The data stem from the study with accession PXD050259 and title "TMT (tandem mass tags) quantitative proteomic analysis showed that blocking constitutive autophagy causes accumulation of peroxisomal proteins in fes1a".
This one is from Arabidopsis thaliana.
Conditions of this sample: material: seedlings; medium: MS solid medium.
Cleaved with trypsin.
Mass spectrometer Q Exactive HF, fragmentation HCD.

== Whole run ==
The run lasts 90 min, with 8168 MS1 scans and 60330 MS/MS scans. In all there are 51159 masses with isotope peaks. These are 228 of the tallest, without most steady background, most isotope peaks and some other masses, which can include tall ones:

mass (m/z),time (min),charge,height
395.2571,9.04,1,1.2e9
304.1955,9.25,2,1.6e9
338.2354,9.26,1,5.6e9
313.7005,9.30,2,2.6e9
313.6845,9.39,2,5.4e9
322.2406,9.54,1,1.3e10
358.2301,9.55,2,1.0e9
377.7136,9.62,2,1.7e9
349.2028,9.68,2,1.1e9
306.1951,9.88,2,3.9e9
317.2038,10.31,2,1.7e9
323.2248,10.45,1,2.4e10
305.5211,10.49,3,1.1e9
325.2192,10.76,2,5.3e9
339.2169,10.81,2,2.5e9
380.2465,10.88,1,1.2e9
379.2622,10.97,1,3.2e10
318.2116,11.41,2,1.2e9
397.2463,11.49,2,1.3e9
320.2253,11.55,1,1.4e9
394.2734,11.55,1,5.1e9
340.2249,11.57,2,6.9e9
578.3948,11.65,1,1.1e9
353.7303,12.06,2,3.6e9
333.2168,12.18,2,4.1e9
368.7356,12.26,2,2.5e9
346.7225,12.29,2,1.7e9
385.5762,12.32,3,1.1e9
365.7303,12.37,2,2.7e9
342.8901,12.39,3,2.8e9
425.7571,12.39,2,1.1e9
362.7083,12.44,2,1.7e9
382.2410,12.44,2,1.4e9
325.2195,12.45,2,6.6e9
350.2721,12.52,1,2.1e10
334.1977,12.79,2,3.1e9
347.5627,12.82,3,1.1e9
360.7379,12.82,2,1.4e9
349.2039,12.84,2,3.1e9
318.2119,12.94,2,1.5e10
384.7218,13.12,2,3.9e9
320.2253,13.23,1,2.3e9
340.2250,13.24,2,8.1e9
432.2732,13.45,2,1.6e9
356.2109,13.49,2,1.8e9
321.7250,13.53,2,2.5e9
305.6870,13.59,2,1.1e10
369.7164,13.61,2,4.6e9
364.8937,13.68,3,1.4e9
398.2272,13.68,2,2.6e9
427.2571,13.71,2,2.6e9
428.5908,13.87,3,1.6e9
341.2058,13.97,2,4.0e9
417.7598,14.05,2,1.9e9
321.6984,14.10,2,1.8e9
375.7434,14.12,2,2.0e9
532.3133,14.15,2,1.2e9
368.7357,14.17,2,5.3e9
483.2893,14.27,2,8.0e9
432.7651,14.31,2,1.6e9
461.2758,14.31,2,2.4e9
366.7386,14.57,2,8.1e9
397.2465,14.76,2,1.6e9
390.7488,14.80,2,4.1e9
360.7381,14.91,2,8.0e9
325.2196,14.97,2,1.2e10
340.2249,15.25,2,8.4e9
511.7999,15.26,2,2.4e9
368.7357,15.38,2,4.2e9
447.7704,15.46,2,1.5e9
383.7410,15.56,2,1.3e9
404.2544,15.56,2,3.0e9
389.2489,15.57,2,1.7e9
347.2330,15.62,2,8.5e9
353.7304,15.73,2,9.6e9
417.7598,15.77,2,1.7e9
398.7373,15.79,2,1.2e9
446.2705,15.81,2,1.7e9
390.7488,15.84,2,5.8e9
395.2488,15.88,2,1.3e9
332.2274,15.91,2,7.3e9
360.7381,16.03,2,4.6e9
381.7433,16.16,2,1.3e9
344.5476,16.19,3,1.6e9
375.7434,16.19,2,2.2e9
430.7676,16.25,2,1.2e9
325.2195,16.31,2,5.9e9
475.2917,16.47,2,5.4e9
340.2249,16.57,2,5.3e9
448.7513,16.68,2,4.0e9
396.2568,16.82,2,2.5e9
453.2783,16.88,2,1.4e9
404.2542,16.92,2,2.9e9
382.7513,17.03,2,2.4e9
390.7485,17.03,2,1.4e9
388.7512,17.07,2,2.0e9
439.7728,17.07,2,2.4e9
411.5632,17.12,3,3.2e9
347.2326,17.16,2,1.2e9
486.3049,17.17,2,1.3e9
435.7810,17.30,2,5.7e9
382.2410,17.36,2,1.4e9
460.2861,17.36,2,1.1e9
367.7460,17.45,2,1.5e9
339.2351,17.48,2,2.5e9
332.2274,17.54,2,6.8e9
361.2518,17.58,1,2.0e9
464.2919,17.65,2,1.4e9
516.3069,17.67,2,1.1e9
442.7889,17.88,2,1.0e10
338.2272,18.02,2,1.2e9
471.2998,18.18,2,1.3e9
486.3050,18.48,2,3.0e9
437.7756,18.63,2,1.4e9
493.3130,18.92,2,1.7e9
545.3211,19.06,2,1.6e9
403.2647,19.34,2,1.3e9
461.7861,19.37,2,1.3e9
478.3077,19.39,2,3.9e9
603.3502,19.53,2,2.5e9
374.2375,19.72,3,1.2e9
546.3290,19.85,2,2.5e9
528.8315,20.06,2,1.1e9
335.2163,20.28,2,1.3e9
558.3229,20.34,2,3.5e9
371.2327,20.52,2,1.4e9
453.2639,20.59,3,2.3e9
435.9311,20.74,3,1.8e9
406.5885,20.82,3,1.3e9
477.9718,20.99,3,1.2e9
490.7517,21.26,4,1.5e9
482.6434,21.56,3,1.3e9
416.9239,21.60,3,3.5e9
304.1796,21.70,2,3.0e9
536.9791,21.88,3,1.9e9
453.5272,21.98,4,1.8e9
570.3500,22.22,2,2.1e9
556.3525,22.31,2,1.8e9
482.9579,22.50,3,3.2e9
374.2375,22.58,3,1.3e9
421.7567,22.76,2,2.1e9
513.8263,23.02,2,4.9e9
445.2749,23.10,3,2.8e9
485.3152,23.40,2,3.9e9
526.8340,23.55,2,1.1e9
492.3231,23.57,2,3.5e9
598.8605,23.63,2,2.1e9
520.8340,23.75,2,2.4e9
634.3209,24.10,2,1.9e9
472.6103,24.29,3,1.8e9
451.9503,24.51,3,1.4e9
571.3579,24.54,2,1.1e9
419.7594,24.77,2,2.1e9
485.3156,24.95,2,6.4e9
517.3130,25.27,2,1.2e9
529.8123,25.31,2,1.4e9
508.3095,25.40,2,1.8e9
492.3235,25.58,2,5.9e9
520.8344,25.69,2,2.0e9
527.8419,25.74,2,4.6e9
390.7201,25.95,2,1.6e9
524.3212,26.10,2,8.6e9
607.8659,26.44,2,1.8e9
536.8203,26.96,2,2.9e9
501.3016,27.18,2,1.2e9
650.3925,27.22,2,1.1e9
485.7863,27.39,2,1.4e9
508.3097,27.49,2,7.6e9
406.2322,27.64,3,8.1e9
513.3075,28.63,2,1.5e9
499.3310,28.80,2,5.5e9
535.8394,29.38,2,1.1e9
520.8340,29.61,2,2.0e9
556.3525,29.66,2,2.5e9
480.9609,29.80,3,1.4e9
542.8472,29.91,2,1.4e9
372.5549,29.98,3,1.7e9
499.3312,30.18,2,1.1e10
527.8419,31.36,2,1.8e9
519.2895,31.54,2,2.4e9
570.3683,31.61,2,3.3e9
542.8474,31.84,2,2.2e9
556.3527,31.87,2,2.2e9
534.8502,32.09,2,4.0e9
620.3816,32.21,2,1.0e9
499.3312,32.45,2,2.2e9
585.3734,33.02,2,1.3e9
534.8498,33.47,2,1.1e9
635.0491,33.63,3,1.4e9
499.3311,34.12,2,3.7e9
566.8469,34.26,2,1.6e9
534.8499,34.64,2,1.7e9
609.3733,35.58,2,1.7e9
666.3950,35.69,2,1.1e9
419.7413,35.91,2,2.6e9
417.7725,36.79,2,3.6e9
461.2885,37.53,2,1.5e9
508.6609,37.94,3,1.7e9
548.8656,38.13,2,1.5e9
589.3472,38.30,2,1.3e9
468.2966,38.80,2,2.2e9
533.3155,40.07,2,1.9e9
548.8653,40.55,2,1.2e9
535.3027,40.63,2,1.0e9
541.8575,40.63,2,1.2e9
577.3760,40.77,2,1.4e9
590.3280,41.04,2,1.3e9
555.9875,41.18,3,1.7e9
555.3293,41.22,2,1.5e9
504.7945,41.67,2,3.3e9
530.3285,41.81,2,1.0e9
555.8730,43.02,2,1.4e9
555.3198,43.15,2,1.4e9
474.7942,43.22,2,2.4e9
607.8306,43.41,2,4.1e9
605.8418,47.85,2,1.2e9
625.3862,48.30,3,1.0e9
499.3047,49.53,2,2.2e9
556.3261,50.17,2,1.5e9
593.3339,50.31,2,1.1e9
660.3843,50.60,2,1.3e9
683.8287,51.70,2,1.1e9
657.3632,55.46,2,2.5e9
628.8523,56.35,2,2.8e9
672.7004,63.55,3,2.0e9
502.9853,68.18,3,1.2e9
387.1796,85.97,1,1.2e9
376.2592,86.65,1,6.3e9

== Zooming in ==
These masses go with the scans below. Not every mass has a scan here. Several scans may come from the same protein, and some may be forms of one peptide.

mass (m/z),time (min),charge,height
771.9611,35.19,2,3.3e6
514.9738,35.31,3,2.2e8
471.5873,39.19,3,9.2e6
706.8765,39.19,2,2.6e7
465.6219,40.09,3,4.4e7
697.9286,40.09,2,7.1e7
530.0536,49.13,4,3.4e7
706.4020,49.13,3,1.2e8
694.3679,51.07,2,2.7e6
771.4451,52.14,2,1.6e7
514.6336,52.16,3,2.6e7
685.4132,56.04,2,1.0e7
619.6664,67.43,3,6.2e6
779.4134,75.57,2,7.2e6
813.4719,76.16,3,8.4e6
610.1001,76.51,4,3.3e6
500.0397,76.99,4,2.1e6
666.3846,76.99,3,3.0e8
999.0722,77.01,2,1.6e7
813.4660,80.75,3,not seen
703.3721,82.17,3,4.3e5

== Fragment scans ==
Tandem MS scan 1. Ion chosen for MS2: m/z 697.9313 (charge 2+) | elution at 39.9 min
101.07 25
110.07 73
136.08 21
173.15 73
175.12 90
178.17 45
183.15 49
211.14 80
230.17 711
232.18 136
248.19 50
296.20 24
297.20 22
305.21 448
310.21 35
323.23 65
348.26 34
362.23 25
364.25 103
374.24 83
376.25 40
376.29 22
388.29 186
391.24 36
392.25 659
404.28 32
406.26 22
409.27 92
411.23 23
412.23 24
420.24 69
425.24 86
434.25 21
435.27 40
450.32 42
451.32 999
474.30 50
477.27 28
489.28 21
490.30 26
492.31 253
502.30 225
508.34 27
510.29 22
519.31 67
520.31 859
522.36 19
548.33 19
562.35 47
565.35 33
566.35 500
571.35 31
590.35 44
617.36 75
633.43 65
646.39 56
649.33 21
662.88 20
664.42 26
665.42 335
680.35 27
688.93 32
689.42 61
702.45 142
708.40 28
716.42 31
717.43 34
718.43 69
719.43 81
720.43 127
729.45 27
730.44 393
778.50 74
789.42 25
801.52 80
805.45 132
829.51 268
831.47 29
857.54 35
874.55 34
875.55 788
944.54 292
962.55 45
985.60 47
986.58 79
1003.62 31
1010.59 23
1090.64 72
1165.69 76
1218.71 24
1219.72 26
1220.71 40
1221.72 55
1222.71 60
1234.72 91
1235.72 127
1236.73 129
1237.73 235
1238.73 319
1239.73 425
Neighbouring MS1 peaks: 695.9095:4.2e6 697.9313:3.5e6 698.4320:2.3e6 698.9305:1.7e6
Possible sequences:
1. (+304.21)-SQPLVDK(+304.21) 99%
Source protein: Monodehydroascorbate reductase, chloroplastic/mitochondrial (MDAR5, P92947)
Labelled peaks: 101.07 -> Imm-Q, 183.15 -> internal-PL-CO, 211.14 -> internal-PL, 305.21 -> whole tag, 310.21 -> internal-PLV, 364.25 -> a1+, 392.25 -> b1+, 425.24 -> internal-PLVD, 451.32 -> y1+, 492.31 -> a2+, 502.30 -> b2-H2O+, 520.31 -> b2+, 548.33 -> y2-H2O+, 566.35 -> y2+, 617.36 -> b3+, 665.42 -> y3+, 688.93 -> precursor-H2O++, 689.42 -> precursor-NH3++, 702.45 -> a4+, 730.44 -> b4+, 778.50 -> y4+, 801.52 -> a5+, 829.51 -> b5+, 857.54 -> y5-H2O+, 875.55 -> y5+, 944.54 -> b6+, 985.60 -> y6-H2O+, 986.58 -> y6-NH3+, 1003.62 -> y6+

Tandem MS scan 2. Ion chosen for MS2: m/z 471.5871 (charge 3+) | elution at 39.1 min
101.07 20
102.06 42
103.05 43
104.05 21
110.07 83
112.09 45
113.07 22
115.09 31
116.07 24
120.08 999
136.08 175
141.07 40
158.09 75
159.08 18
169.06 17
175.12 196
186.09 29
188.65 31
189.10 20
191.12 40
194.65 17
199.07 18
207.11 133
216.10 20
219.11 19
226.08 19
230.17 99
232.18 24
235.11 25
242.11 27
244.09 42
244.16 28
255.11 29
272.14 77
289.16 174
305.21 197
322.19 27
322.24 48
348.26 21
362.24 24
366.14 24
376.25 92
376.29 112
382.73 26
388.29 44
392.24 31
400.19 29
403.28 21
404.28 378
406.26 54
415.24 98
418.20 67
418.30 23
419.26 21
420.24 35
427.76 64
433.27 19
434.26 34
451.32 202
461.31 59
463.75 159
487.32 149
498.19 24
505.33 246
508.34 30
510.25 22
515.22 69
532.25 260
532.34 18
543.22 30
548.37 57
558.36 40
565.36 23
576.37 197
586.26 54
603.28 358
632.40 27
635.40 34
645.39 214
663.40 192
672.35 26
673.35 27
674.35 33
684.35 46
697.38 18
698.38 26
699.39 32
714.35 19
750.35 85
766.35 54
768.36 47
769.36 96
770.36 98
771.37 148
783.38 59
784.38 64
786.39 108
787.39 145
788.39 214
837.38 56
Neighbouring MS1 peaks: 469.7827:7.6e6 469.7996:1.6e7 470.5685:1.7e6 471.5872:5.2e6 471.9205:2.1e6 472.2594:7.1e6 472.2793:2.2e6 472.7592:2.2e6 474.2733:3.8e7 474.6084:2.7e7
Possible sequences:
1. (+304.21)-VTASFANENR 99%
Source protein: Monodehydroascorbate reductase, chloroplastic/mitochondrial (MDAR5, P92947)
Labelled peaks: 102.06 -> Imm-E, 112.09 -> Imm-R-NH3, 120.08 -> Imm-F, 141.07 -> internal-AS-H2O, 158.09 -> y1-NH3+, 159.08 -> internal-AS, 175.12 -> y1+, 186.09 -> internal-AN, 191.12 -> internal-FA-CO, 207.11 -> internal-SF-CO, 216.10 -> internal-NE-CO, 219.11 -> internal-FA, 226.08 -> internal-NE-H2O, 235.11 -> internal-SF, 244.09 -> internal-NE, 272.14 -> y2-NH3+, 289.16 -> y2+, 305.21 -> whole tag, 376.29 -> a1+, 400.19 -> y3-H2O+, 404.28 -> b1+, 418.20 -> y3+, 487.32 -> b2-H2O+, 505.33 -> b2+, 515.22 -> y4-NH3+, 532.25 -> y4+, 548.37 -> a3+, 558.36 -> b3-H2O+, 576.37 -> b3+, 586.26 -> y5-NH3+, 603.28 -> y5+, 635.40 -> a4+, 645.39 -> b4-H2O+, 663.40 -> b4+, 750.35 -> y6+, 837.38 -> y7+

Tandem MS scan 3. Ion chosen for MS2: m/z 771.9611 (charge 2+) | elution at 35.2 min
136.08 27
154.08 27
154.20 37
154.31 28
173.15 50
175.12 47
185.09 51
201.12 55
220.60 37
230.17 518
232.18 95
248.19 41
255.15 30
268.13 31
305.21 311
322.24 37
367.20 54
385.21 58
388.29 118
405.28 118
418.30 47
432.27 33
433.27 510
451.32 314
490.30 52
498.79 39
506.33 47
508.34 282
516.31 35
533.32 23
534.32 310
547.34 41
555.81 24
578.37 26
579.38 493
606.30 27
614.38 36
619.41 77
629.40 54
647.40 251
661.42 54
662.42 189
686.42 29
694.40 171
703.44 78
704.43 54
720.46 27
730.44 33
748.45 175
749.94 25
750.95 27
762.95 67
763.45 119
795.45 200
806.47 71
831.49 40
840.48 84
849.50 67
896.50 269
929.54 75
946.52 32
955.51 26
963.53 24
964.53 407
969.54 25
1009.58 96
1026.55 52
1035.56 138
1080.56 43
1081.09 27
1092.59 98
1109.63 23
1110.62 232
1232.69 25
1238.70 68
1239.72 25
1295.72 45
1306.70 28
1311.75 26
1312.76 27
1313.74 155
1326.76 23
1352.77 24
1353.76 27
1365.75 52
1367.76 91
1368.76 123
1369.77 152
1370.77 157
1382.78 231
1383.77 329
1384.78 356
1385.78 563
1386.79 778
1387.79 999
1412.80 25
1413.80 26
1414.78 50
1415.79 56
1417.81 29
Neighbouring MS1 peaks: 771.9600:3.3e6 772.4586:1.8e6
Possible sequences:
1. (+304.21)-QTLTTDAGK(+304.21) 90%
Source protein: Monodehydroascorbate reductase, chloroplastic/mitochondrial (MDAR5, P92947)
Labelled peaks: 305.21 -> whole tag, 405.28 -> a1+, 433.27 -> b1+, 451.32 -> y1+, 506.33 -> a2+, 508.34 -> y2+, 516.31 -> b2-H2O+, 534.32 -> b2+, 579.38 -> y3+, 619.41 -> a3+, 629.40 -> b3-H2O+, 647.40 -> b3+, 694.40 -> y4+, 720.46 -> a4+, 730.44 -> b4-H2O+, 748.45 -> b4+, 762.95 -> precursor-H2O++, 763.45 -> precursor-NH3++, 795.45 -> y5+, 831.49 -> b5-H2O+, 849.50 -> b5+, 896.50 -> y6+, 946.52 -> b6-H2O+, 964.53 -> b6+, 1009.58 -> y7+, 1035.56 -> b7+, 1092.59 -> b8+

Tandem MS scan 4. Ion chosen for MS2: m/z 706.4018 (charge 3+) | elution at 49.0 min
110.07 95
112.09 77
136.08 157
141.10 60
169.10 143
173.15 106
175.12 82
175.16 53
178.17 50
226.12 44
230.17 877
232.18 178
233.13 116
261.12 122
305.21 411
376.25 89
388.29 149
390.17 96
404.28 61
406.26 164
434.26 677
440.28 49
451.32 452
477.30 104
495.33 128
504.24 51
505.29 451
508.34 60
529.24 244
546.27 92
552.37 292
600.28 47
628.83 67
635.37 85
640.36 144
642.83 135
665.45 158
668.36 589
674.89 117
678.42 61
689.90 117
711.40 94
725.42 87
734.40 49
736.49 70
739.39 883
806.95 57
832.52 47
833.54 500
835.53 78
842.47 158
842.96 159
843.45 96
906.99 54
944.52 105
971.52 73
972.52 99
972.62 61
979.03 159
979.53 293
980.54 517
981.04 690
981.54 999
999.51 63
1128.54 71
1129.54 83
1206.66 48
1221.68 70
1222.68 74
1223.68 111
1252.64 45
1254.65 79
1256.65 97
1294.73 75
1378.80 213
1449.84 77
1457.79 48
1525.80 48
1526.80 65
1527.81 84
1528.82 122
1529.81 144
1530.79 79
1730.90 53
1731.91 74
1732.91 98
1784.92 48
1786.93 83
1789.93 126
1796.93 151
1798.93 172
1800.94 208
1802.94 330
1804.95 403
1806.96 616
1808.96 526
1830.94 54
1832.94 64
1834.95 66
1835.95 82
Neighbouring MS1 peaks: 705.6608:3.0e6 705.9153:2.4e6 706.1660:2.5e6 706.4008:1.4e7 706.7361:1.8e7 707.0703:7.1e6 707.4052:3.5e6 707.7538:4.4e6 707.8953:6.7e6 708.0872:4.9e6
Possible sequences:
1. (+304.21)-EAYAPYERPALTK(+304.21) 99%
Source protein: Monodehydroascorbate reductase, chloroplastic/mitochondrial (MDAR5, P92947)
Labelled peaks: 112.09 -> Imm-R-NH3, 136.08 -> Imm-Y, 305.21 -> whole tag, 390.17 -> internal-PYE, 406.26 -> a1+, 434.26 -> b1+, 451.32 -> y1+, 477.30 -> a2+, 495.33 -> y6++, 505.29 -> b2+, 546.27 -> internal-PYER, 552.37 -> y2+, 640.36 -> a3+, 642.83 -> b8++, 665.45 -> y3+, 668.36 -> b3+, 689.90 -> y9++, 711.40 -> a4+, 725.42 -> y10++, 736.49 -> y4+, 739.39 -> b4+, 806.95 -> y11++, 833.54 -> y5+, 842.47 -> y12++, 971.52 -> a6+, 972.62 -> y6-NH3+, 999.51 -> b6+, 1378.80 -> y9+, 1449.84 -> y10+

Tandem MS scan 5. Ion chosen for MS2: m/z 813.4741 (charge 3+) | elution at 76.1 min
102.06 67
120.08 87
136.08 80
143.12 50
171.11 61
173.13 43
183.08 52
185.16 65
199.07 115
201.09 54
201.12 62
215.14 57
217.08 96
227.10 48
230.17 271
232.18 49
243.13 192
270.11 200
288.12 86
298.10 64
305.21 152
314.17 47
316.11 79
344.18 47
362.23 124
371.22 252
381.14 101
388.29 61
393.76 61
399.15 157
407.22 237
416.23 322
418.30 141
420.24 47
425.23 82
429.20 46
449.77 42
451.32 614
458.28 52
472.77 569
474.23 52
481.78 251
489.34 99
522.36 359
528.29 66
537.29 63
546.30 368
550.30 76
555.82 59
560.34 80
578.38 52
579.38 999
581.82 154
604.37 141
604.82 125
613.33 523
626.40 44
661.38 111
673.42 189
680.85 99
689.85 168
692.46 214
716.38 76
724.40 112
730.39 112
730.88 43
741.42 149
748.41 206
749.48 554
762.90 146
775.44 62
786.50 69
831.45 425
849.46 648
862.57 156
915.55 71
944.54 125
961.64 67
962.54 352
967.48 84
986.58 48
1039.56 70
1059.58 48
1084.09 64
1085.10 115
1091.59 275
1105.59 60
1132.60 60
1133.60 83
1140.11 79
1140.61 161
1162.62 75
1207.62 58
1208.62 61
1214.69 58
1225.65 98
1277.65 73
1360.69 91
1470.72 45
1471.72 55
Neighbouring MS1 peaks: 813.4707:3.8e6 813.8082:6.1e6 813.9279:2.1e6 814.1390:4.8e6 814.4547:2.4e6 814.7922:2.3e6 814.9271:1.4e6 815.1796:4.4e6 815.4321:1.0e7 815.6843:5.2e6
Possible sequences:
1. (+304.21)-LADGSTIEADTVVIGIGAK(+304.21) 99%
Source protein: Monodehydroascorbate reductase, chloroplastic/mitochondrial (MDAR5, P92947)
Labelled peaks: 102.06 -> Imm-E, 143.12 -> internal-IG-CO, 171.11 -> internal-IG, 173.13 -> internal-TV-CO, 183.08 -> internal-EA-H2O, 199.07 -> internal-DT-H2O, 201.09 -> internal-EA, 201.12 -> internal-TV, 215.14 -> internal-TI, 217.08 -> internal-DT, 243.13 -> internal-IE, 270.11 -> internal-ADT-H2O, 288.12 -> internal-ADT, 298.10 -> internal-EAD-H2O, 305.21 -> whole tag, 314.17 -> internal-IEA, 316.11 -> internal-EAD, 344.18 -> internal-TIE, 418.30 -> b1+, 429.20 -> internal-IEAD, 451.32 -> y1+, 489.34 -> b2+, 522.36 -> y2+, 579.38 -> y3+, 604.37 -> b3+, 661.38 -> b4+, 692.46 -> y4+, 748.41 -> b5+, 749.48 -> y5+, 831.45 -> b6-H2O+, 849.46 -> b6+, 862.57 -> y6+, 944.54 -> b7-H2O+, 961.64 -> y7+, 962.54 -> b7+, 1091.59 -> b8+, 1162.62 -> b9+, 1277.65 -> b10+, 1360.69 -> b11-H2O+

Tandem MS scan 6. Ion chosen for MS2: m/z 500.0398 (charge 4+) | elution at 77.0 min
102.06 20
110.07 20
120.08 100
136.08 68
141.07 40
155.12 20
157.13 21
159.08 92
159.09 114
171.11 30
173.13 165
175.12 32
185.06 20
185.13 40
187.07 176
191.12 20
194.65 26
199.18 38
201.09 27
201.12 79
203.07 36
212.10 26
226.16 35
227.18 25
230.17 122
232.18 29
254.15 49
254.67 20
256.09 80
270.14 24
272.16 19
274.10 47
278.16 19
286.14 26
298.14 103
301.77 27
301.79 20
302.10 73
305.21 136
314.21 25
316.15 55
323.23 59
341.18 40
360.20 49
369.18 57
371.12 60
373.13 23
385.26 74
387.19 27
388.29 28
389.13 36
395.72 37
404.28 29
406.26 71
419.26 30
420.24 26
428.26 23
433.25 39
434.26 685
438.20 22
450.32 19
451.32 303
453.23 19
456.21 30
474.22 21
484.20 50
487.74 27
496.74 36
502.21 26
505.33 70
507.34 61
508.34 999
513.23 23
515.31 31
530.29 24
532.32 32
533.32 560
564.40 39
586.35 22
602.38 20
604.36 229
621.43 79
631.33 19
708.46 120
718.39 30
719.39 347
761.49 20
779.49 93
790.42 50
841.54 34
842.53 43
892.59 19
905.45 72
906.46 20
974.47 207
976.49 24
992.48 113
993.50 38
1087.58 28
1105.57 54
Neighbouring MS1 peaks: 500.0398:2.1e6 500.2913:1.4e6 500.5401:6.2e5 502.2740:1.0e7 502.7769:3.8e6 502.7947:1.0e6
Possible sequences:
1. (+304.21)-EVADADSLIASLGK(+304.21) 99%
Source protein: Monodehydroascorbate reductase, chloroplastic/mitochondrial (MDAR5, P92947)
Labelled peaks: 102.06 -> Imm-E, 141.07 -> internal-AS-H2O, 157.13 -> internal-IA-CO, 159.08 -> internal-AS, 171.11 -> internal-VA, 173.13 -> internal-SL-CO, 185.06 -> internal-DS-H2O, 185.13 -> internal-IA, 187.07 -> internal-AD, 199.18 -> internal-LI-CO, 201.12 -> internal-SL, 203.07 -> internal-DS, 226.16 -> y1++, 227.18 -> internal-LI, 254.15 -> internal-IAS-H2O, 254.67 -> y2++, 256.09 -> internal-ADS-H2O, 272.16 -> internal-IAS, 274.10 -> internal-ADS, 286.14 -> internal-VAD, 298.14 -> internal-DSL-H2O, 302.10 -> internal-DAD, 305.21 -> whole tag, 314.21 -> internal-SLI, 316.15 -> internal-DSL, 373.13 -> internal-ADAD, 387.19 -> internal-ADSL, 389.13 -> internal-DADS, 406.26 -> a1+, 434.26 -> b1+, 451.32 -> y1+, 505.33 -> a2+, 508.34 -> y2+, 515.31 -> b2-H2O+, 533.32 -> b2+, 586.35 -> b3-H2O+, 604.36 -> b3+, 621.43 -> y3+, 708.46 -> y4+, 719.39 -> b4+, 761.49 -> y5-H2O+, 779.49 -> y5+, 790.42 -> b5+, 905.45 -> b6+, 974.47 -> b7-H2O+, 992.48 -> b7+, 1105.57 -> b8+

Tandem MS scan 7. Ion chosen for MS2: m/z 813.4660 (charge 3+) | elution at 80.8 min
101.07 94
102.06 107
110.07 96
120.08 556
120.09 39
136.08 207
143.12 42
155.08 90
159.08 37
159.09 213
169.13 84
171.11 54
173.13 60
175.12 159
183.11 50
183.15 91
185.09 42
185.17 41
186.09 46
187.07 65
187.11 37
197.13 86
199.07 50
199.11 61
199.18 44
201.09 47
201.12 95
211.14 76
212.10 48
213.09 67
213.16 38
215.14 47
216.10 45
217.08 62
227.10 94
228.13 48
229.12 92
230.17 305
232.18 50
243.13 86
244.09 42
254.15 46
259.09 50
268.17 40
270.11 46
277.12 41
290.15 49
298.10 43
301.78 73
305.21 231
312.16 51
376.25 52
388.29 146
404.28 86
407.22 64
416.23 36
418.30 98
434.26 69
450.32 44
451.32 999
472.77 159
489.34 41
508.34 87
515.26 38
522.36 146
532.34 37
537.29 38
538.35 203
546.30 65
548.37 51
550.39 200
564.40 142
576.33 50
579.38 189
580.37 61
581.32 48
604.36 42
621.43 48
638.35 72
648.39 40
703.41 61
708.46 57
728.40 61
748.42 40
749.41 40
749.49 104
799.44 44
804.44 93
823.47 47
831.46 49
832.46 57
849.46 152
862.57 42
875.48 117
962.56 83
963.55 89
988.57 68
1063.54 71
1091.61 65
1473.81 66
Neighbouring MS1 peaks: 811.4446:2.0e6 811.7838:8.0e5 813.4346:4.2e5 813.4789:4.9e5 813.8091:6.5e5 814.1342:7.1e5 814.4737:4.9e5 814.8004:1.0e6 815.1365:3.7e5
The same precursor as scan 5, but 5 min later. The peaks in common include scan 5's b6+, b7+, b8+, y1+, y2+, y3+, y5+ and y6+.
Possible sequences:
1. (+304.21)-LADGSTIEADTVVIGIGAK(+304.21) 90%
Source protein: Monodehydroascorbate reductase, chloroplastic/mitochondrial (MDAR5, P92947)
Labelled peaks: 102.06 -> Imm-E, 228.13 -> internal-GIG, 244.09 -> internal-ADG, 305.21 -> whole tag, 418.30 -> b1+, 451.32 -> y1+, 489.34 -> b2+, 522.36 -> y2+, 579.38 -> y3+, 604.36 -> b3+, 748.42 -> b5+, 749.49 -> y5+, 831.46 -> b6-H2O+, 849.46 -> b6+, 862.57 -> y6+, 962.56 -> b7+, 1091.61 -> b8+

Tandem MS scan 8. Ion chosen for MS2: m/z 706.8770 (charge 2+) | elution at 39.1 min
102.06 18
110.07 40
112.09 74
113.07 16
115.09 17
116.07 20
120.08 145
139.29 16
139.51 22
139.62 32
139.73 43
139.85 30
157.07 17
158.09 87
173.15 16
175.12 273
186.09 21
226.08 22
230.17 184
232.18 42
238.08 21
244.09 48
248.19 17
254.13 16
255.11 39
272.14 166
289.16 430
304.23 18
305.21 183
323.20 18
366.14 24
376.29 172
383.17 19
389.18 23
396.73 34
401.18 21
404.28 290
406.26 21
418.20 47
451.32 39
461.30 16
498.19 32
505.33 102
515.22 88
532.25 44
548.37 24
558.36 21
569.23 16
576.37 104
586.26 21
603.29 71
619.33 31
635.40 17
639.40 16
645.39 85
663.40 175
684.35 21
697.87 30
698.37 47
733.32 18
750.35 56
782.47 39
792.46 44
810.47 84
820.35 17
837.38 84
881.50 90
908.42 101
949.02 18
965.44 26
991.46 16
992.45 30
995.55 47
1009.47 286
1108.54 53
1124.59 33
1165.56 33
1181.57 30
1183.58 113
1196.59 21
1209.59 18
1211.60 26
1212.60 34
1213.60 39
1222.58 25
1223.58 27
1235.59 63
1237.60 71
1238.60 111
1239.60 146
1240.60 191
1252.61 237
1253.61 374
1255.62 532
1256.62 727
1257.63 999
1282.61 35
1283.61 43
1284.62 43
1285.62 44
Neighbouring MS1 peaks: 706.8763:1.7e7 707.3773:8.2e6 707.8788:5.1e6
The same neutral mass as scan 2, at another charge and at about the same time. Shared peaks include that scan's b4+, y1+, y2+, y3+, y4+, y5+, y6+ and y7+.
Possible sequences:
1. (+304.21)-VTASFANENR 99%
Source protein: Monodehydroascorbate reductase, chloroplastic/mitochondrial (MDAR5, P92947)
Labelled peaks: 102.06 -> Imm-E, 112.09 -> Imm-R-NH3, 120.08 -> Imm-F, 158.09 -> y1-NH3+, 175.12 -> y1+, 272.14 -> y2-NH3+, 289.16 -> y2+, 305.21 -> whole tag, 376.29 -> a1+, 401.18 -> y3-NH3+, 404.28 -> b1+, 418.20 -> y3+, 505.33 -> b2+, 515.22 -> y4-NH3+, 532.25 -> y4+, 548.37 -> a3+, 558.36 -> b3-H2O+, 576.37 -> b3+, 586.26 -> y5-NH3+, 603.29 -> y5+, 635.40 -> a4+, 645.39 -> b4-H2O+, 663.40 -> b4+, 697.87 -> precursor-H2O++, 698.37 -> precursor-NH3++, 733.32 -> y6-NH3+, 750.35 -> y6+, 782.47 -> a5+, 792.46 -> b5-H2O+, 810.47 -> b5+, 820.35 -> y7-NH3+, 837.38 -> y7+, 881.50 -> b6+, 908.42 -> y8+, 991.46 -> y9-H2O+, 992.45 -> y9-NH3+, 995.55 -> b7+, 1009.47 -> y9+, 1124.59 -> b8+

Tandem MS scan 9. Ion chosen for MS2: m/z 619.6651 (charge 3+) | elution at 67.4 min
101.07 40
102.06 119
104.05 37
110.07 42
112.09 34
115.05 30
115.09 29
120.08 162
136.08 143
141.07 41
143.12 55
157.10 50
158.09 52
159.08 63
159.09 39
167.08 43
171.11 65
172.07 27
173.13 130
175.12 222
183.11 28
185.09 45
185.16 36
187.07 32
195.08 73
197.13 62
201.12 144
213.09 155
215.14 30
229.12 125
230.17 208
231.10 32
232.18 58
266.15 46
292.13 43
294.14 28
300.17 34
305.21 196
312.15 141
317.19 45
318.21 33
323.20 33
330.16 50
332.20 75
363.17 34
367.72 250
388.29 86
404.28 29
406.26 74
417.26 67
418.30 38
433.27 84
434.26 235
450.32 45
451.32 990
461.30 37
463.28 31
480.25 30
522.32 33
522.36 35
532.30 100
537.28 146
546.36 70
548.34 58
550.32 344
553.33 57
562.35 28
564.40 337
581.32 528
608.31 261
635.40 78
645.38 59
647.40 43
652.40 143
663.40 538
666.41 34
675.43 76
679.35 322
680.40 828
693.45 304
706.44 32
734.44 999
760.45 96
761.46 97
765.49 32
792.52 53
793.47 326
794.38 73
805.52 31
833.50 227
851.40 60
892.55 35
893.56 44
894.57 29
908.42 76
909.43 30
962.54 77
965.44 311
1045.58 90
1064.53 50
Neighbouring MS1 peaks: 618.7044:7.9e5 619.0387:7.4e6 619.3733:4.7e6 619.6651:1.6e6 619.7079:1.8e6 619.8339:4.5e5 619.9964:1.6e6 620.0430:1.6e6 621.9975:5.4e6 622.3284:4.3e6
Possible sequences:
1. (+304.21)-EFVIVGGGN(+0.98)AAGYAAR 99%
Source protein: Monodehydroascorbate reductase, chloroplastic/mitochondrial (MDAR5, P92947)
Labelled peaks: 102.06 -> Imm-E, 112.09 -> Imm-R-NH3, 120.08 -> Imm-F, 136.08 -> Imm-Y, 158.09 -> y1-NH3+, 172.07 -> internal-GGG, 175.12 -> y1+, 292.13 -> internal-AGY, 300.17 -> y3-NH3+, 305.21 -> whole tag, 317.19 -> y3+, 363.17 -> internal-AAGY, 406.26 -> a1+, 434.26 -> b1+, 480.25 -> y4+, 537.28 -> y5+, 553.33 -> a2+, 581.32 -> b2+, 608.31 -> y6+, 652.40 -> a3+, 679.35 -> y7+, 680.40 -> b3+, 765.49 -> a4+, 793.47 -> b4+, 794.38 -> y8+, 851.40 -> y9+, 892.55 -> b5+, 908.42 -> y10+, 965.44 -> y11+

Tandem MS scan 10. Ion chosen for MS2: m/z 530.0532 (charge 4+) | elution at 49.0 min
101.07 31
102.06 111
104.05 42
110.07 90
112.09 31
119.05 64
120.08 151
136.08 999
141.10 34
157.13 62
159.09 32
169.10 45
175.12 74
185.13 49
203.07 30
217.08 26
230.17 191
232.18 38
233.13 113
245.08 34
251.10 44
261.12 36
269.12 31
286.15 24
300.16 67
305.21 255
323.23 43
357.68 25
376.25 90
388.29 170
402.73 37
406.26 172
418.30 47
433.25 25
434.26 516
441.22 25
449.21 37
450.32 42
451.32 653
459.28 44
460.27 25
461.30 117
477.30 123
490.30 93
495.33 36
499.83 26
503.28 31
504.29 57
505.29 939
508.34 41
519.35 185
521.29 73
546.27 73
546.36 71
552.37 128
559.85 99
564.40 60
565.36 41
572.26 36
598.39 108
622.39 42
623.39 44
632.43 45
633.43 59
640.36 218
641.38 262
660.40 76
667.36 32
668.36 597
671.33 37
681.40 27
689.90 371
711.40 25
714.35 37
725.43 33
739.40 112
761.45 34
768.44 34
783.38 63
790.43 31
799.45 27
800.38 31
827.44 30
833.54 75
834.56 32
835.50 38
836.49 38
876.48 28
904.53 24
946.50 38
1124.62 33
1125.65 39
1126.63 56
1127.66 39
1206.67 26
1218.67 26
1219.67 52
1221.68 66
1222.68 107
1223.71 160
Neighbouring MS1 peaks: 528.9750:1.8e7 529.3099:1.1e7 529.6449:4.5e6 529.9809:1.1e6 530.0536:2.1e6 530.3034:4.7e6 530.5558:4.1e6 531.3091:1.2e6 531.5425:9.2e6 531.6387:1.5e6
The same neutral mass as scan 4, in a different charge state and at about the same time. Shared peaks include that scan's b3+, b4+, y1+, y2+, y5+, y6++, y9++ and y10++.
Possible sequences:
1. (+304.21)-EAYAPYERPALTK(+304.21) 99%
Source protein: Monodehydroascorbate reductase, chloroplastic/mitochondrial (MDAR5, P92947)
Labelled peaks: 102.06 -> Imm-E, 112.09 -> Imm-R-NH3, 136.08 -> Imm-Y, 141.10 -> internal-AP-CO, 157.13 -> internal-AL-CO, 169.10 -> internal-AP, 185.13 -> internal-AL, 233.13 -> internal-PY-CO, 261.12 -> internal-PY, 286.15 -> internal-ER, 305.21 -> whole tag, 406.26 -> a1+, 434.26 -> b1+, 449.21 -> internal-YER, 451.32 -> y1+, 460.27 -> y9+++, 477.30 -> a2+, 495.33 -> y6++, 505.29 -> b2+, 546.27 -> internal-PYER, 552.37 -> y2+, 559.85 -> y7++, 640.36 -> a3+, 641.38 -> y8++, 668.36 -> b3+, 681.40 -> y9-NH3++, 689.90 -> y9++, 711.40 -> a4+, 714.35 -> internal-PYERPA, 725.43 -> y10++, 739.40 -> b4+, 833.54 -> y5+

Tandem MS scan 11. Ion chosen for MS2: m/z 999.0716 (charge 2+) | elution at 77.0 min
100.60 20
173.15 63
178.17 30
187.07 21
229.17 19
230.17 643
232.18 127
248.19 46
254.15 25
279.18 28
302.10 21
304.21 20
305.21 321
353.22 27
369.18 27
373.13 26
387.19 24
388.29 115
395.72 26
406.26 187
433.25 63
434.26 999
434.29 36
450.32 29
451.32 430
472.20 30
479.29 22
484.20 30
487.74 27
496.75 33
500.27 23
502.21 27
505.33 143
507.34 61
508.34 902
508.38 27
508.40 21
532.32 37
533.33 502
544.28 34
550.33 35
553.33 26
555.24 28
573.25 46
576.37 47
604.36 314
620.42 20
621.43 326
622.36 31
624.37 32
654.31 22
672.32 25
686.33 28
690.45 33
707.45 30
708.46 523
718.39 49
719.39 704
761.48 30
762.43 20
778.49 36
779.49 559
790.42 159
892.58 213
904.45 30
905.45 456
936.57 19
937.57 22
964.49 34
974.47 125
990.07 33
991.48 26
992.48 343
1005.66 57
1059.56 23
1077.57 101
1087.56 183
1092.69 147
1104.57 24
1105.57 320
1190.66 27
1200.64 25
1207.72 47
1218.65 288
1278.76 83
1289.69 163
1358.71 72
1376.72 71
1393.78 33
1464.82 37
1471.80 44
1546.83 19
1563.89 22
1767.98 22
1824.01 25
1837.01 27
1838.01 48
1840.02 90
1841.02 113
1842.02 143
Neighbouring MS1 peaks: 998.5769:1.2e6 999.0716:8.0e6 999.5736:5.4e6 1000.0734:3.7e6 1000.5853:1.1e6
The same neutral mass as scan 6, in a different charge state and at about the same time. Recurring here: scan 6's b6+, b7+, b8+, y1+, y2+, y3+, y4+ and y5+.
Possible sequences:
1. (+304.21)-EVADADSLIASLGK(+304.21) 99%
Source protein: Monodehydroascorbate reductase, chloroplastic/mitochondrial (MDAR5, P92947)
Labelled peaks: 187.07 -> internal-AD, 302.10 -> internal-DAD, 305.21 -> whole tag, 373.13 -> internal-ADAD, 387.19 -> internal-ADSL, 406.26 -> a1+, 434.26 -> b1+, 434.29 -> y1-NH3+, 451.32 -> y1+, 505.33 -> a2+, 508.34 -> y2+, 533.33 -> b2+, 576.37 -> a3+, 604.36 -> b3+, 621.43 -> y3+, 690.45 -> y4-H2O+, 708.46 -> y4+, 719.39 -> b4+, 761.48 -> y5-H2O+, 762.43 -> a5+, 779.49 -> y5+, 790.42 -> b5+, 892.58 -> y6+, 905.45 -> b6+, 964.49 -> a7+, 974.47 -> b7-H2O+, 990.07 -> precursor-H2O++, 992.48 -> b7+, 1005.66 -> y7+, 1077.57 -> a8+, 1087.56 -> b8-H2O+, 1092.69 -> y8+, 1105.57 -> b8+, 1190.66 -> a9+, 1200.64 -> b9-H2O+, 1207.72 -> y9+, 1218.65 -> b9+, 1278.76 -> y10+, 1289.69 -> b10+, 1358.71 -> b11-H2O+, 1376.72 -> b11+, 1393.78 -> y11+, 1464.82 -> y12+, 1471.80 -> b12-H2O+, 1546.83 -> b13+, 1563.89 -> y13+

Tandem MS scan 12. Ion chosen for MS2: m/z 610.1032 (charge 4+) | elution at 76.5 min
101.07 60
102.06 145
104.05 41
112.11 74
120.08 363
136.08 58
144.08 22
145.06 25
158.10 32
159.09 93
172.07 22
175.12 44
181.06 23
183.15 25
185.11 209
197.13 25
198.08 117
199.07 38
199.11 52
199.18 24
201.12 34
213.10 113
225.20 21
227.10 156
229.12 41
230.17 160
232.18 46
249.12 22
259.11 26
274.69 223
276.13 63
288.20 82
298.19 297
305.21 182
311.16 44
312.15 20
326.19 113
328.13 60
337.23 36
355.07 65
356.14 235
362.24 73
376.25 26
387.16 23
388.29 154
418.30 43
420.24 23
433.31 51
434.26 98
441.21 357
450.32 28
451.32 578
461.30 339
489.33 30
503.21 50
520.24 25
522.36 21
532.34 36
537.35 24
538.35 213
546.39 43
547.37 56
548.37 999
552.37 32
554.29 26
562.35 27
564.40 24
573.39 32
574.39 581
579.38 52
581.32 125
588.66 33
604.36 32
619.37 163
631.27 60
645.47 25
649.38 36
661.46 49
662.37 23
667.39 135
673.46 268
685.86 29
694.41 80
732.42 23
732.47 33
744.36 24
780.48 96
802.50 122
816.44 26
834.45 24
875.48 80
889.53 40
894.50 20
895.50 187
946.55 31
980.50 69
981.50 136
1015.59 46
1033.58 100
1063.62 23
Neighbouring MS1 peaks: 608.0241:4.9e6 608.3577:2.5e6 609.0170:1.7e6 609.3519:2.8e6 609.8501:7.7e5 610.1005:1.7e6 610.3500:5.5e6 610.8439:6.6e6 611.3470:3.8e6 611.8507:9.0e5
Possible sequences:
1. (+304.21)-GVLVESGSPEEFQLLPK(+304.21) 99%
Source protein: Monodehydroascorbate reductase, chloroplastic/mitochondrial (MDAR5, P92947)
Labelled peaks: 101.07 -> Imm-Q, 102.06 -> Imm-E, 120.08 -> Imm-F, 145.06 -> internal-SG, 199.11 -> internal-PE-CO, 201.12 -> internal-VE-CO, 227.10 -> internal-PE, 229.12 -> internal-VE, 274.69 -> y2++, 276.13 -> internal-FQ, 305.21 -> whole tag, 356.14 -> internal-PEE, 362.24 -> b1+, 433.31 -> a2+, 451.32 -> y1+, 461.30 -> b2+, 503.21 -> internal-PEEF, 546.39 -> a3+, 548.37 -> y2+, 574.39 -> b3+, 631.27 -> internal-PEEFQ, 661.46 -> y3+, 673.46 -> b4+, 744.36 -> internal-PEEFQL, 802.50 -> b5+, 889.53 -> b6+, 946.55 -> b7+, 1033.58 -> b8+

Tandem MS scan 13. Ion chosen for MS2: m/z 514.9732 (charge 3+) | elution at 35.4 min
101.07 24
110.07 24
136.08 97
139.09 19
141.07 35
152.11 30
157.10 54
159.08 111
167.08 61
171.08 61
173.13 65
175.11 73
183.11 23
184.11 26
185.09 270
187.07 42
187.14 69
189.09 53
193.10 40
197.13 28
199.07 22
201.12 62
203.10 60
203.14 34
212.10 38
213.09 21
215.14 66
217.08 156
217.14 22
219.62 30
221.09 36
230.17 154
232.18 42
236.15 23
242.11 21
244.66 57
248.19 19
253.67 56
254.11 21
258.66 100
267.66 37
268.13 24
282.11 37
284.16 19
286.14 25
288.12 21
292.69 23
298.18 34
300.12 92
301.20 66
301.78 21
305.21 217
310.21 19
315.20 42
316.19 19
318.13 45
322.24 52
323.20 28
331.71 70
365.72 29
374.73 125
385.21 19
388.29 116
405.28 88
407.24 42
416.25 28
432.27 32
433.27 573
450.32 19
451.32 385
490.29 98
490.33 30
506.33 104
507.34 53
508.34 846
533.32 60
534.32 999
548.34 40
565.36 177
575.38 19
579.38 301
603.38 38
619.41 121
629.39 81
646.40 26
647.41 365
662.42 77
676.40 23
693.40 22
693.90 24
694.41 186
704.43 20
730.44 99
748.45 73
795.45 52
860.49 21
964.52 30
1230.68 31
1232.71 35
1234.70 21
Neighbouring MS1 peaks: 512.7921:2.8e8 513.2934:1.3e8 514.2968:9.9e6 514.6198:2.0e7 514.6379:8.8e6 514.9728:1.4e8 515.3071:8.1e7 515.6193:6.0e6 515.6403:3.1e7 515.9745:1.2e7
Same neutral mass as scan 3, in a different charge state and at about the same time. Recurring here: that scan's b3+, b4+, b6+, y1+, y2+, y3+, y4+ and y5+.
Possible sequences:
1. (+304.21)-QTLTTDAGK(+304.21) 99%
Source protein: Monodehydroascorbate reductase, chloroplastic/mitochondrial (MDAR5, P92947)
Labelled peaks: 101.07 -> Imm-Q, 159.08 -> internal-DA-CO, 175.11 -> internal-TT-CO, 185.09 -> internal-TT-H2O, 187.07 -> internal-DA, 187.14 -> internal-TL-CO, 189.09 -> internal-TD-CO, 197.13 -> internal-TL-H2O, 199.07 -> internal-TD-H2O, 203.10 -> internal-TT, 215.14 -> internal-TL, 217.08 -> internal-TD, 288.12 -> internal-TDA, 298.18 -> internal-TLT-H2O, 300.12 -> internal-TTD-H2O, 305.21 -> whole tag, 316.19 -> internal-TLT, 318.13 -> internal-TTD, 405.28 -> a1+, 433.27 -> b1+, 451.32 -> y1+, 490.33 -> y2-H2O+, 506.33 -> a2+, 508.34 -> y2+, 534.32 -> b2+, 579.38 -> y3+, 619.41 -> a3+, 629.39 -> b3-H2O+, 647.41 -> b3+, 676.40 -> y4-H2O+, 694.41 -> y4+, 730.44 -> b4-H2O+, 748.45 -> b4+, 795.45 -> y5+, 964.52 -> b6+

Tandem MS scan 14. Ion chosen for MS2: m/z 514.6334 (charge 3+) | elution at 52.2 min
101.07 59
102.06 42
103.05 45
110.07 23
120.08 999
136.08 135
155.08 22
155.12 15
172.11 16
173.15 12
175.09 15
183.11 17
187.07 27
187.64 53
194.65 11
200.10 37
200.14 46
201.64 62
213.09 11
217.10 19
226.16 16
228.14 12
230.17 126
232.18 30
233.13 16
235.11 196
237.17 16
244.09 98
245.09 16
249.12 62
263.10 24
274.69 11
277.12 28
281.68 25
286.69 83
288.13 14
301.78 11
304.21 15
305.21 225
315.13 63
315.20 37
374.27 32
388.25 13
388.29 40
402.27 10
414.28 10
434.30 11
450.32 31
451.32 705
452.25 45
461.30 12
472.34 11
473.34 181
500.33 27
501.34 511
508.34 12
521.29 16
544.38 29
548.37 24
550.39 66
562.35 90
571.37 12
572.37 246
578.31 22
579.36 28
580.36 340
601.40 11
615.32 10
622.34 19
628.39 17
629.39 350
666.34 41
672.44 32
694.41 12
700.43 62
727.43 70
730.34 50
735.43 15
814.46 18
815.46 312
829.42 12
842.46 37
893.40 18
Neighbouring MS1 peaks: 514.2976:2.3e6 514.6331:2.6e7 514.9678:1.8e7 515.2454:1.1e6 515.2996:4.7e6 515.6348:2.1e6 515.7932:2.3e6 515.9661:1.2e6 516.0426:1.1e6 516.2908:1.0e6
Possible sequences:
1. (+304.21)-PVAGADFEK(+304.21) 99%
Source protein: Monodehydroascorbate reductase, chloroplastic/mitochondrial (MDAR5, P92947)
Labelled peaks: 102.06 -> Imm-E, 120.08 -> Imm-F, 187.07 -> internal-AD, 200.10 -> internal-AGA, 226.16 -> y1++, 228.14 -> internal-VAG, 235.11 -> internal-DF-CO, 244.09 -> internal-GAD, 249.12 -> internal-FE-CO, 263.10 -> internal-DF, 277.12 -> internal-FE, 281.68 -> y2-H2O++, 305.21 -> whole tag, 315.13 -> internal-AGAD, 374.27 -> a1+, 402.27 -> b1+, 434.30 -> y1-NH3+, 451.32 -> y1+, 473.34 -> a2+, 501.34 -> b2+, 544.38 -> a3+, 562.35 -> y2-H2O+, 572.37 -> b3+, 580.36 -> y2+, 601.40 -> a4+, 629.39 -> b4+, 672.44 -> a5+, 700.43 -> b5+, 727.43 -> y3+, 815.46 -> b6+, 842.46 -> y4+

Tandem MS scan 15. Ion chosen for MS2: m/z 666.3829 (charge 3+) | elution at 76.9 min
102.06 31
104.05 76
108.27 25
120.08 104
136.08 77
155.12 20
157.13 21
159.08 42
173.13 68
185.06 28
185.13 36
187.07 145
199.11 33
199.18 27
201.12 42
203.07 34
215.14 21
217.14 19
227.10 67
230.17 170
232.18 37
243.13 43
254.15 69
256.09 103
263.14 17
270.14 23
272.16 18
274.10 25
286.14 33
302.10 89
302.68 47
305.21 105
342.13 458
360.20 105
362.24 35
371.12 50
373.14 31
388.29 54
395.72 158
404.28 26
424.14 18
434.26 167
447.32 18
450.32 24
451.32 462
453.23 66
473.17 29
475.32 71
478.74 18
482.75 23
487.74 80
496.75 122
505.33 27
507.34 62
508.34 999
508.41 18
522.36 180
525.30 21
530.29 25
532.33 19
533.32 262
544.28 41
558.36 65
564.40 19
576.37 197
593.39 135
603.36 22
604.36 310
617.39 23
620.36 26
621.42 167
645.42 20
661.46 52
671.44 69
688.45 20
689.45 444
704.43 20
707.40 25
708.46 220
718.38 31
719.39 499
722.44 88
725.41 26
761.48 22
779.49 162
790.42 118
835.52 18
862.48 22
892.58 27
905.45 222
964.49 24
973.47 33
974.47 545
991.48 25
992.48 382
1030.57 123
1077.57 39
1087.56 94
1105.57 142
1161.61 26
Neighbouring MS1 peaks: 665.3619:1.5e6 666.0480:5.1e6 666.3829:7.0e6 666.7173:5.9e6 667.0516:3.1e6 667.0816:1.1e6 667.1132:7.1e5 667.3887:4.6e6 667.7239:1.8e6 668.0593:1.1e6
Same neutral mass as scan 11, at another charge and at about the same time. The peaks in common include scan 11's b7+, b8+, y1+, y2+, y3+, y4+, y5+ and y6+.
Possible sequences:
1. (+304.21)-EVADADSLIASLGK(+304.21) 99%
Source protein: Monodehydroascorbate reductase, chloroplastic/mitochondrial (MDAR5, P92947)
Labelled peaks: 102.06 -> Imm-E, 157.13 -> internal-IA-CO, 159.08 -> internal-AS, 173.13 -> internal-SL-CO, 185.06 -> internal-DS-H2O, 185.13 -> internal-IA, 187.07 -> internal-AD, 201.12 -> internal-SL, 203.07 -> internal-DS, 254.15 -> internal-IAS-H2O, 256.09 -> internal-ADS-H2O, 272.16 -> internal-IAS, 274.10 -> internal-ADS, 286.14 -> internal-VAD, 302.10 -> internal-DAD, 305.21 -> whole tag, 373.14 -> internal-ADAD, 434.26 -> b1+, 451.32 -> y1+, 505.33 -> a2+, 508.34 -> y2+, 533.32 -> b2+, 576.37 -> a3+, 604.36 -> b3+, 621.42 -> y3+, 708.46 -> y4+, 719.39 -> b4+, 761.48 -> y5-H2O+, 779.49 -> y5+, 790.42 -> b5+, 892.58 -> y6+, 905.45 -> b6+, 964.49 -> a7+, 974.47 -> b7-H2O+, 992.48 -> b7+, 1077.57 -> a8+, 1087.56 -> b8-H2O+, 1105.57 -> b8+

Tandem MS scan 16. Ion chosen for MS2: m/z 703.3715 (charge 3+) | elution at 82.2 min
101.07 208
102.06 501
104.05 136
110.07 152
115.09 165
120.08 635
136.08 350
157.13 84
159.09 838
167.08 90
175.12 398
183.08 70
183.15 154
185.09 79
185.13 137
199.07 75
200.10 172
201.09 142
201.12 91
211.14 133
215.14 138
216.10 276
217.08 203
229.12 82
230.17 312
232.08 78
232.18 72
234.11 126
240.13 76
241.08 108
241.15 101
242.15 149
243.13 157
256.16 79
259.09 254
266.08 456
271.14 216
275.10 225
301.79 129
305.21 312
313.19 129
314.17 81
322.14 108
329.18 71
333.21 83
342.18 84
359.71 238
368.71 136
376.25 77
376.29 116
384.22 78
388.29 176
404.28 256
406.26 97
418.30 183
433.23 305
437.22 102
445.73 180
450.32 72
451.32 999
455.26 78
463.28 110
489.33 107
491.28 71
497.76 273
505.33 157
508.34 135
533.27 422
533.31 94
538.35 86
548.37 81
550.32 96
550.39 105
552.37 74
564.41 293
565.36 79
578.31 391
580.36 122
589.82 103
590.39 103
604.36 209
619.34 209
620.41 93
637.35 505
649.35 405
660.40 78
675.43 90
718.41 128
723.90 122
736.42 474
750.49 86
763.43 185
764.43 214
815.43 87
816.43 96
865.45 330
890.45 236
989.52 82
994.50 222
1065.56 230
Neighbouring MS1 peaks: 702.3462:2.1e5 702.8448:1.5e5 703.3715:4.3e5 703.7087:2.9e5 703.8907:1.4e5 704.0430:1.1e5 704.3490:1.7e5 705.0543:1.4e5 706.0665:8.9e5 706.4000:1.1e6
Possible sequences:
1. (+304.21)-SASSVEEALEIAQAALQS 90%
Source protein: Monodehydroascorbate reductase, chloroplastic/mitochondrial (MDAR5, P92947)
Labelled peaks: 101.07 -> Imm-Q, 102.06 -> Imm-E, 216.10 -> y2-H2O+, 217.08 -> y2-NH3+, 234.11 -> y2+, 305.21 -> whole tag, 329.18 -> y3-H2O+, 463.28 -> b2+, 550.32 -> b3+, 619.34 -> b4-H2O+, 637.35 -> b4+, 718.41 -> b5-H2O+, 736.42 -> b5+, 865.45 -> b6+, 994.50 -> b7+, 1065.56 -> b8+

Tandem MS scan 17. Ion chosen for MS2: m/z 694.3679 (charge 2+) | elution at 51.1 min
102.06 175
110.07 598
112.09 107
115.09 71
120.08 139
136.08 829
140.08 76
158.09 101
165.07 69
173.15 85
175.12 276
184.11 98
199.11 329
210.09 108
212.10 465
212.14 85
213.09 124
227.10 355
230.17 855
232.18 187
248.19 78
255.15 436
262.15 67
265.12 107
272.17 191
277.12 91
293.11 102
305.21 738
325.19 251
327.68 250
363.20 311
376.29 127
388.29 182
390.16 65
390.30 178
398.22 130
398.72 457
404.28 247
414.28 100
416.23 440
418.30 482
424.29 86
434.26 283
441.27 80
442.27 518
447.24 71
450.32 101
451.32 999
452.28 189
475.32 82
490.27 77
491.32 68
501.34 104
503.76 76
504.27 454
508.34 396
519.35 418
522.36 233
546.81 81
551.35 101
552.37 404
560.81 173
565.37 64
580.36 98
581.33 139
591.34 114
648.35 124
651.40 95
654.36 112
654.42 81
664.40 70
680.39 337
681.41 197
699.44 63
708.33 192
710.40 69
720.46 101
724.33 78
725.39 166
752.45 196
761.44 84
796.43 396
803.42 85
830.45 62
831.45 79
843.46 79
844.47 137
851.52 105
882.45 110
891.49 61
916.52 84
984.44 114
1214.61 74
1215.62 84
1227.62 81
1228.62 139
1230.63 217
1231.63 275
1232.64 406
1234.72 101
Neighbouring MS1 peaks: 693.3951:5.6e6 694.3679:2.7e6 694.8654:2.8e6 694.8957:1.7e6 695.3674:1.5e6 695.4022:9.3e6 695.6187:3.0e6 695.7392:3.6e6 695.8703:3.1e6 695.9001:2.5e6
Possible sequences:
1. (+304.21)-VFEYEGSPR 90%
Source protein: Monodehydroascorbate reductase, chloroplastic/mitochondrial (MDAR5, P92947)
Labelled peaks: 102.06 -> Imm-E, 112.09 -> Imm-R-NH3, 120.08 -> Imm-F, 136.08 -> Imm-Y, 158.09 -> y1-NH3+, 175.12 -> y1+, 255.15 -> y2-NH3+, 272.17 -> y2+, 305.21 -> whole tag, 376.29 -> a1+, 398.22 -> y4-H2O+, 404.28 -> b1+, 416.23 -> y4+, 551.35 -> b2+, 680.39 -> b3+, 708.33 -> y6+, 843.46 -> b4+, 984.44 -> y8+

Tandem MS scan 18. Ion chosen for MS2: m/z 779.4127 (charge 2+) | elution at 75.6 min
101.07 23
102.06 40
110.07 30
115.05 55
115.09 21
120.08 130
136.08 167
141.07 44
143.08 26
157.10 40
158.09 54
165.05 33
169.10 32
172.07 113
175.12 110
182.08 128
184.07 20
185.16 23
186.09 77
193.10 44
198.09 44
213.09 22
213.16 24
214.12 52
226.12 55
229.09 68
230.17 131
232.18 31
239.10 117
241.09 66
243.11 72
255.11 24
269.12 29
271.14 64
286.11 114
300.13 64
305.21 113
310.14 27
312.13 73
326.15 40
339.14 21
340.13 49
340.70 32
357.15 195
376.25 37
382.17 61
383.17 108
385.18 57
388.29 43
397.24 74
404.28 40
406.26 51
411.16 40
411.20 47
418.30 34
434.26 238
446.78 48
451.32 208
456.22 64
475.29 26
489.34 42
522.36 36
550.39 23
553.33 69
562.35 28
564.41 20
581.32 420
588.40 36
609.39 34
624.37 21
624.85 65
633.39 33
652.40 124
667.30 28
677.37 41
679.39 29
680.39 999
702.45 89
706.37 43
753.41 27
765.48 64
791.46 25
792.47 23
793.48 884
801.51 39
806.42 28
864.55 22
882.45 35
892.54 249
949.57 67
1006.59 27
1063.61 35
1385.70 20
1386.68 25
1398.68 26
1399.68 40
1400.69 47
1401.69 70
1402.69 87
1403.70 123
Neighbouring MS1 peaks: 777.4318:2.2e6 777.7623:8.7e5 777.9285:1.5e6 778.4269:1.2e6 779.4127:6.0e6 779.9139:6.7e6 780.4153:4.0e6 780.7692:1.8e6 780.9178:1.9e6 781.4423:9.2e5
Compared with scan 9, this peptide measures about 299.16 Da lighter. The peaks in common include scan 9's b1+, b2+, b3+, b4+ and b5+.
Possible sequences:
1. (+304.21)-EFVIVGGGNAAGY 99%
Source protein: Monodehydroascorbate reductase, chloroplastic/mitochondrial (MDAR5, P92947)
Labelled peaks: 102.06 -> Imm-E, 115.05 -> internal-GG, 115.09 -> internal-AA-CO, 120.08 -> Imm-F, 136.08 -> Imm-Y, 143.08 -> internal-AA, 157.10 -> internal-VG, 158.09 -> internal-NA-CO, 172.07 -> internal-GN, 182.08 -> y1+, 185.16 -> internal-VI-CO, 186.09 -> internal-NA, 213.16 -> internal-VI, 214.12 -> internal-VGG, 229.09 -> internal-GGN, 239.10 -> y2+, 243.11 -> internal-GNA, 271.14 -> internal-VGGG, 286.11 -> internal-GGGN, 300.13 -> internal-GGNA, 305.21 -> whole tag, 310.14 -> y3+, 406.26 -> a1+, 434.26 -> b1+, 553.33 -> a2+, 581.32 -> b2+, 652.40 -> a3+, 680.39 -> b3+, 765.48 -> a4+, 793.48 -> b4+, 864.55 -> a5+, 892.54 -> b5+, 949.57 -> b6+, 1006.59 -> b7+, 1063.61 -> b8+

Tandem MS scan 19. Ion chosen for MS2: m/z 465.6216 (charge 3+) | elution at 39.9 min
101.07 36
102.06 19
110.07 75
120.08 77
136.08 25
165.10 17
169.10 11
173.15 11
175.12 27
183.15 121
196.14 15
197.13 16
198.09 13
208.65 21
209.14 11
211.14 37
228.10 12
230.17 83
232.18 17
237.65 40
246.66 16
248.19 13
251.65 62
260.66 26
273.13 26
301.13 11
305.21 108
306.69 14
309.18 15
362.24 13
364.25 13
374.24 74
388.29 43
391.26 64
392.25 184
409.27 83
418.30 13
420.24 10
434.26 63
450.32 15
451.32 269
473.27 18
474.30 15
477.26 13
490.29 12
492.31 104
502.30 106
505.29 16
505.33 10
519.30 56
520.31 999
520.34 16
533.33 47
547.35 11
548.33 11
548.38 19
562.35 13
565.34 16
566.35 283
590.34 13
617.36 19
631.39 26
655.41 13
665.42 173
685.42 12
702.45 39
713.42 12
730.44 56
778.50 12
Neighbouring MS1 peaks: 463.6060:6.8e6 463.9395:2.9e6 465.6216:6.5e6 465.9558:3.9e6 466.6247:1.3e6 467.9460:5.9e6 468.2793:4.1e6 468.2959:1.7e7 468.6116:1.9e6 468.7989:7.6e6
Same neutral mass as scan 1, in a different charge state and at about the same time. Recurring here: scan 1's b1+, b2+, b3+, b4+, y1+, y2+, y3+ and y4+.
Possible sequences:
1. (+304.21)-SQPLVDK(+304.21) 99%
Source protein: Monodehydroascorbate reductase, chloroplastic/mitochondrial (MDAR5, P92947)
Labelled peaks: 101.07 -> Imm-Q, 183.15 -> internal-PL-CO, 211.14 -> internal-PL, 305.21 -> whole tag, 364.25 -> a1+, 392.25 -> b1+, 451.32 -> y1+, 492.31 -> a2+, 502.30 -> b2-H2O+, 520.31 -> b2+, 548.33 -> y2-H2O+, 566.35 -> y2+, 617.36 -> b3+, 665.42 -> y3+, 702.45 -> a4+, 713.42 -> b4-NH3+, 730.44 -> b4+, 778.50 -> y4+

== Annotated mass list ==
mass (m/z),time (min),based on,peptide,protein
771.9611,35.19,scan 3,(+304.21)-QTLTTDAGK(+304.21),MDAR5
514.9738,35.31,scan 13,(+304.21)-QTLTTDAGK(+304.21),MDAR5
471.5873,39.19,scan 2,(+304.21)-VTASFANENR,MDAR5
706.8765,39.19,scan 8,(+304.21)-VTASFANENR,MDAR5
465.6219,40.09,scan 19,(+304.21)-SQPLVDK(+304.21),MDAR5
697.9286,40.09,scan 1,(+304.21)-SQPLVDK(+304.21),MDAR5
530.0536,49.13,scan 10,(+304.21)-EAYAPYERPALTK(+304.21),MDAR5
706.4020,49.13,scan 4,(+304.21)-EAYAPYERPALTK(+304.21),MDAR5
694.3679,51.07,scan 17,(+304.21)-VFEYEGSPR,MDAR5
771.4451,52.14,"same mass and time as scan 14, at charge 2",(+304.21)-PVAGADFEK(+304.21),MDAR5
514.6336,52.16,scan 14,(+304.21)-PVAGADFEK(+304.21),MDAR5
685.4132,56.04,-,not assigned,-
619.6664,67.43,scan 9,(+304.21)-EFVIVGGGN(+0.98)AAGYAAR,MDAR5
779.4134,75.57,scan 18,(+304.21)-EFVIVGGGNAAGY,MDAR5
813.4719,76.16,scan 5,(+304.21)-LADGSTIEADTVVIGIGAK(+304.21),MDAR5
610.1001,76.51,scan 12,(+304.21)-GVLVESGSPEEFQLLPK(+304.21),MDAR5
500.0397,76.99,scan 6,(+304.21)-EVADADSLIASLGK(+304.21),MDAR5
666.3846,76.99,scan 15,(+304.21)-EVADADSLIASLGK(+304.21),MDAR5
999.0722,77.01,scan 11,(+304.21)-EVADADSLIASLGK(+304.21),MDAR5
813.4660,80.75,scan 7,(+304.21)-LADGSTIEADTVVIGIGAK(+304.21),MDAR5
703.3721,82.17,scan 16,(+304.21)-SASSVEEALEIAQAALQS,MDAR5

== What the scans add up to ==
- Scans 1, 2, 3, 4, 5, 6, 7, 8, 9, 10, 11, 12, 13, 14, 15, 16, 17, 18 and 19: 12 peptides of Monodehydroascorbate reductase, chloroplastic/mitochondrial (MDAR5, P92947). These scans cover residues 52-77, 95-107, 151-168, 202-215, 297-315, 401-409, 445-461, 465-471 and 476-493 of its 493 residues.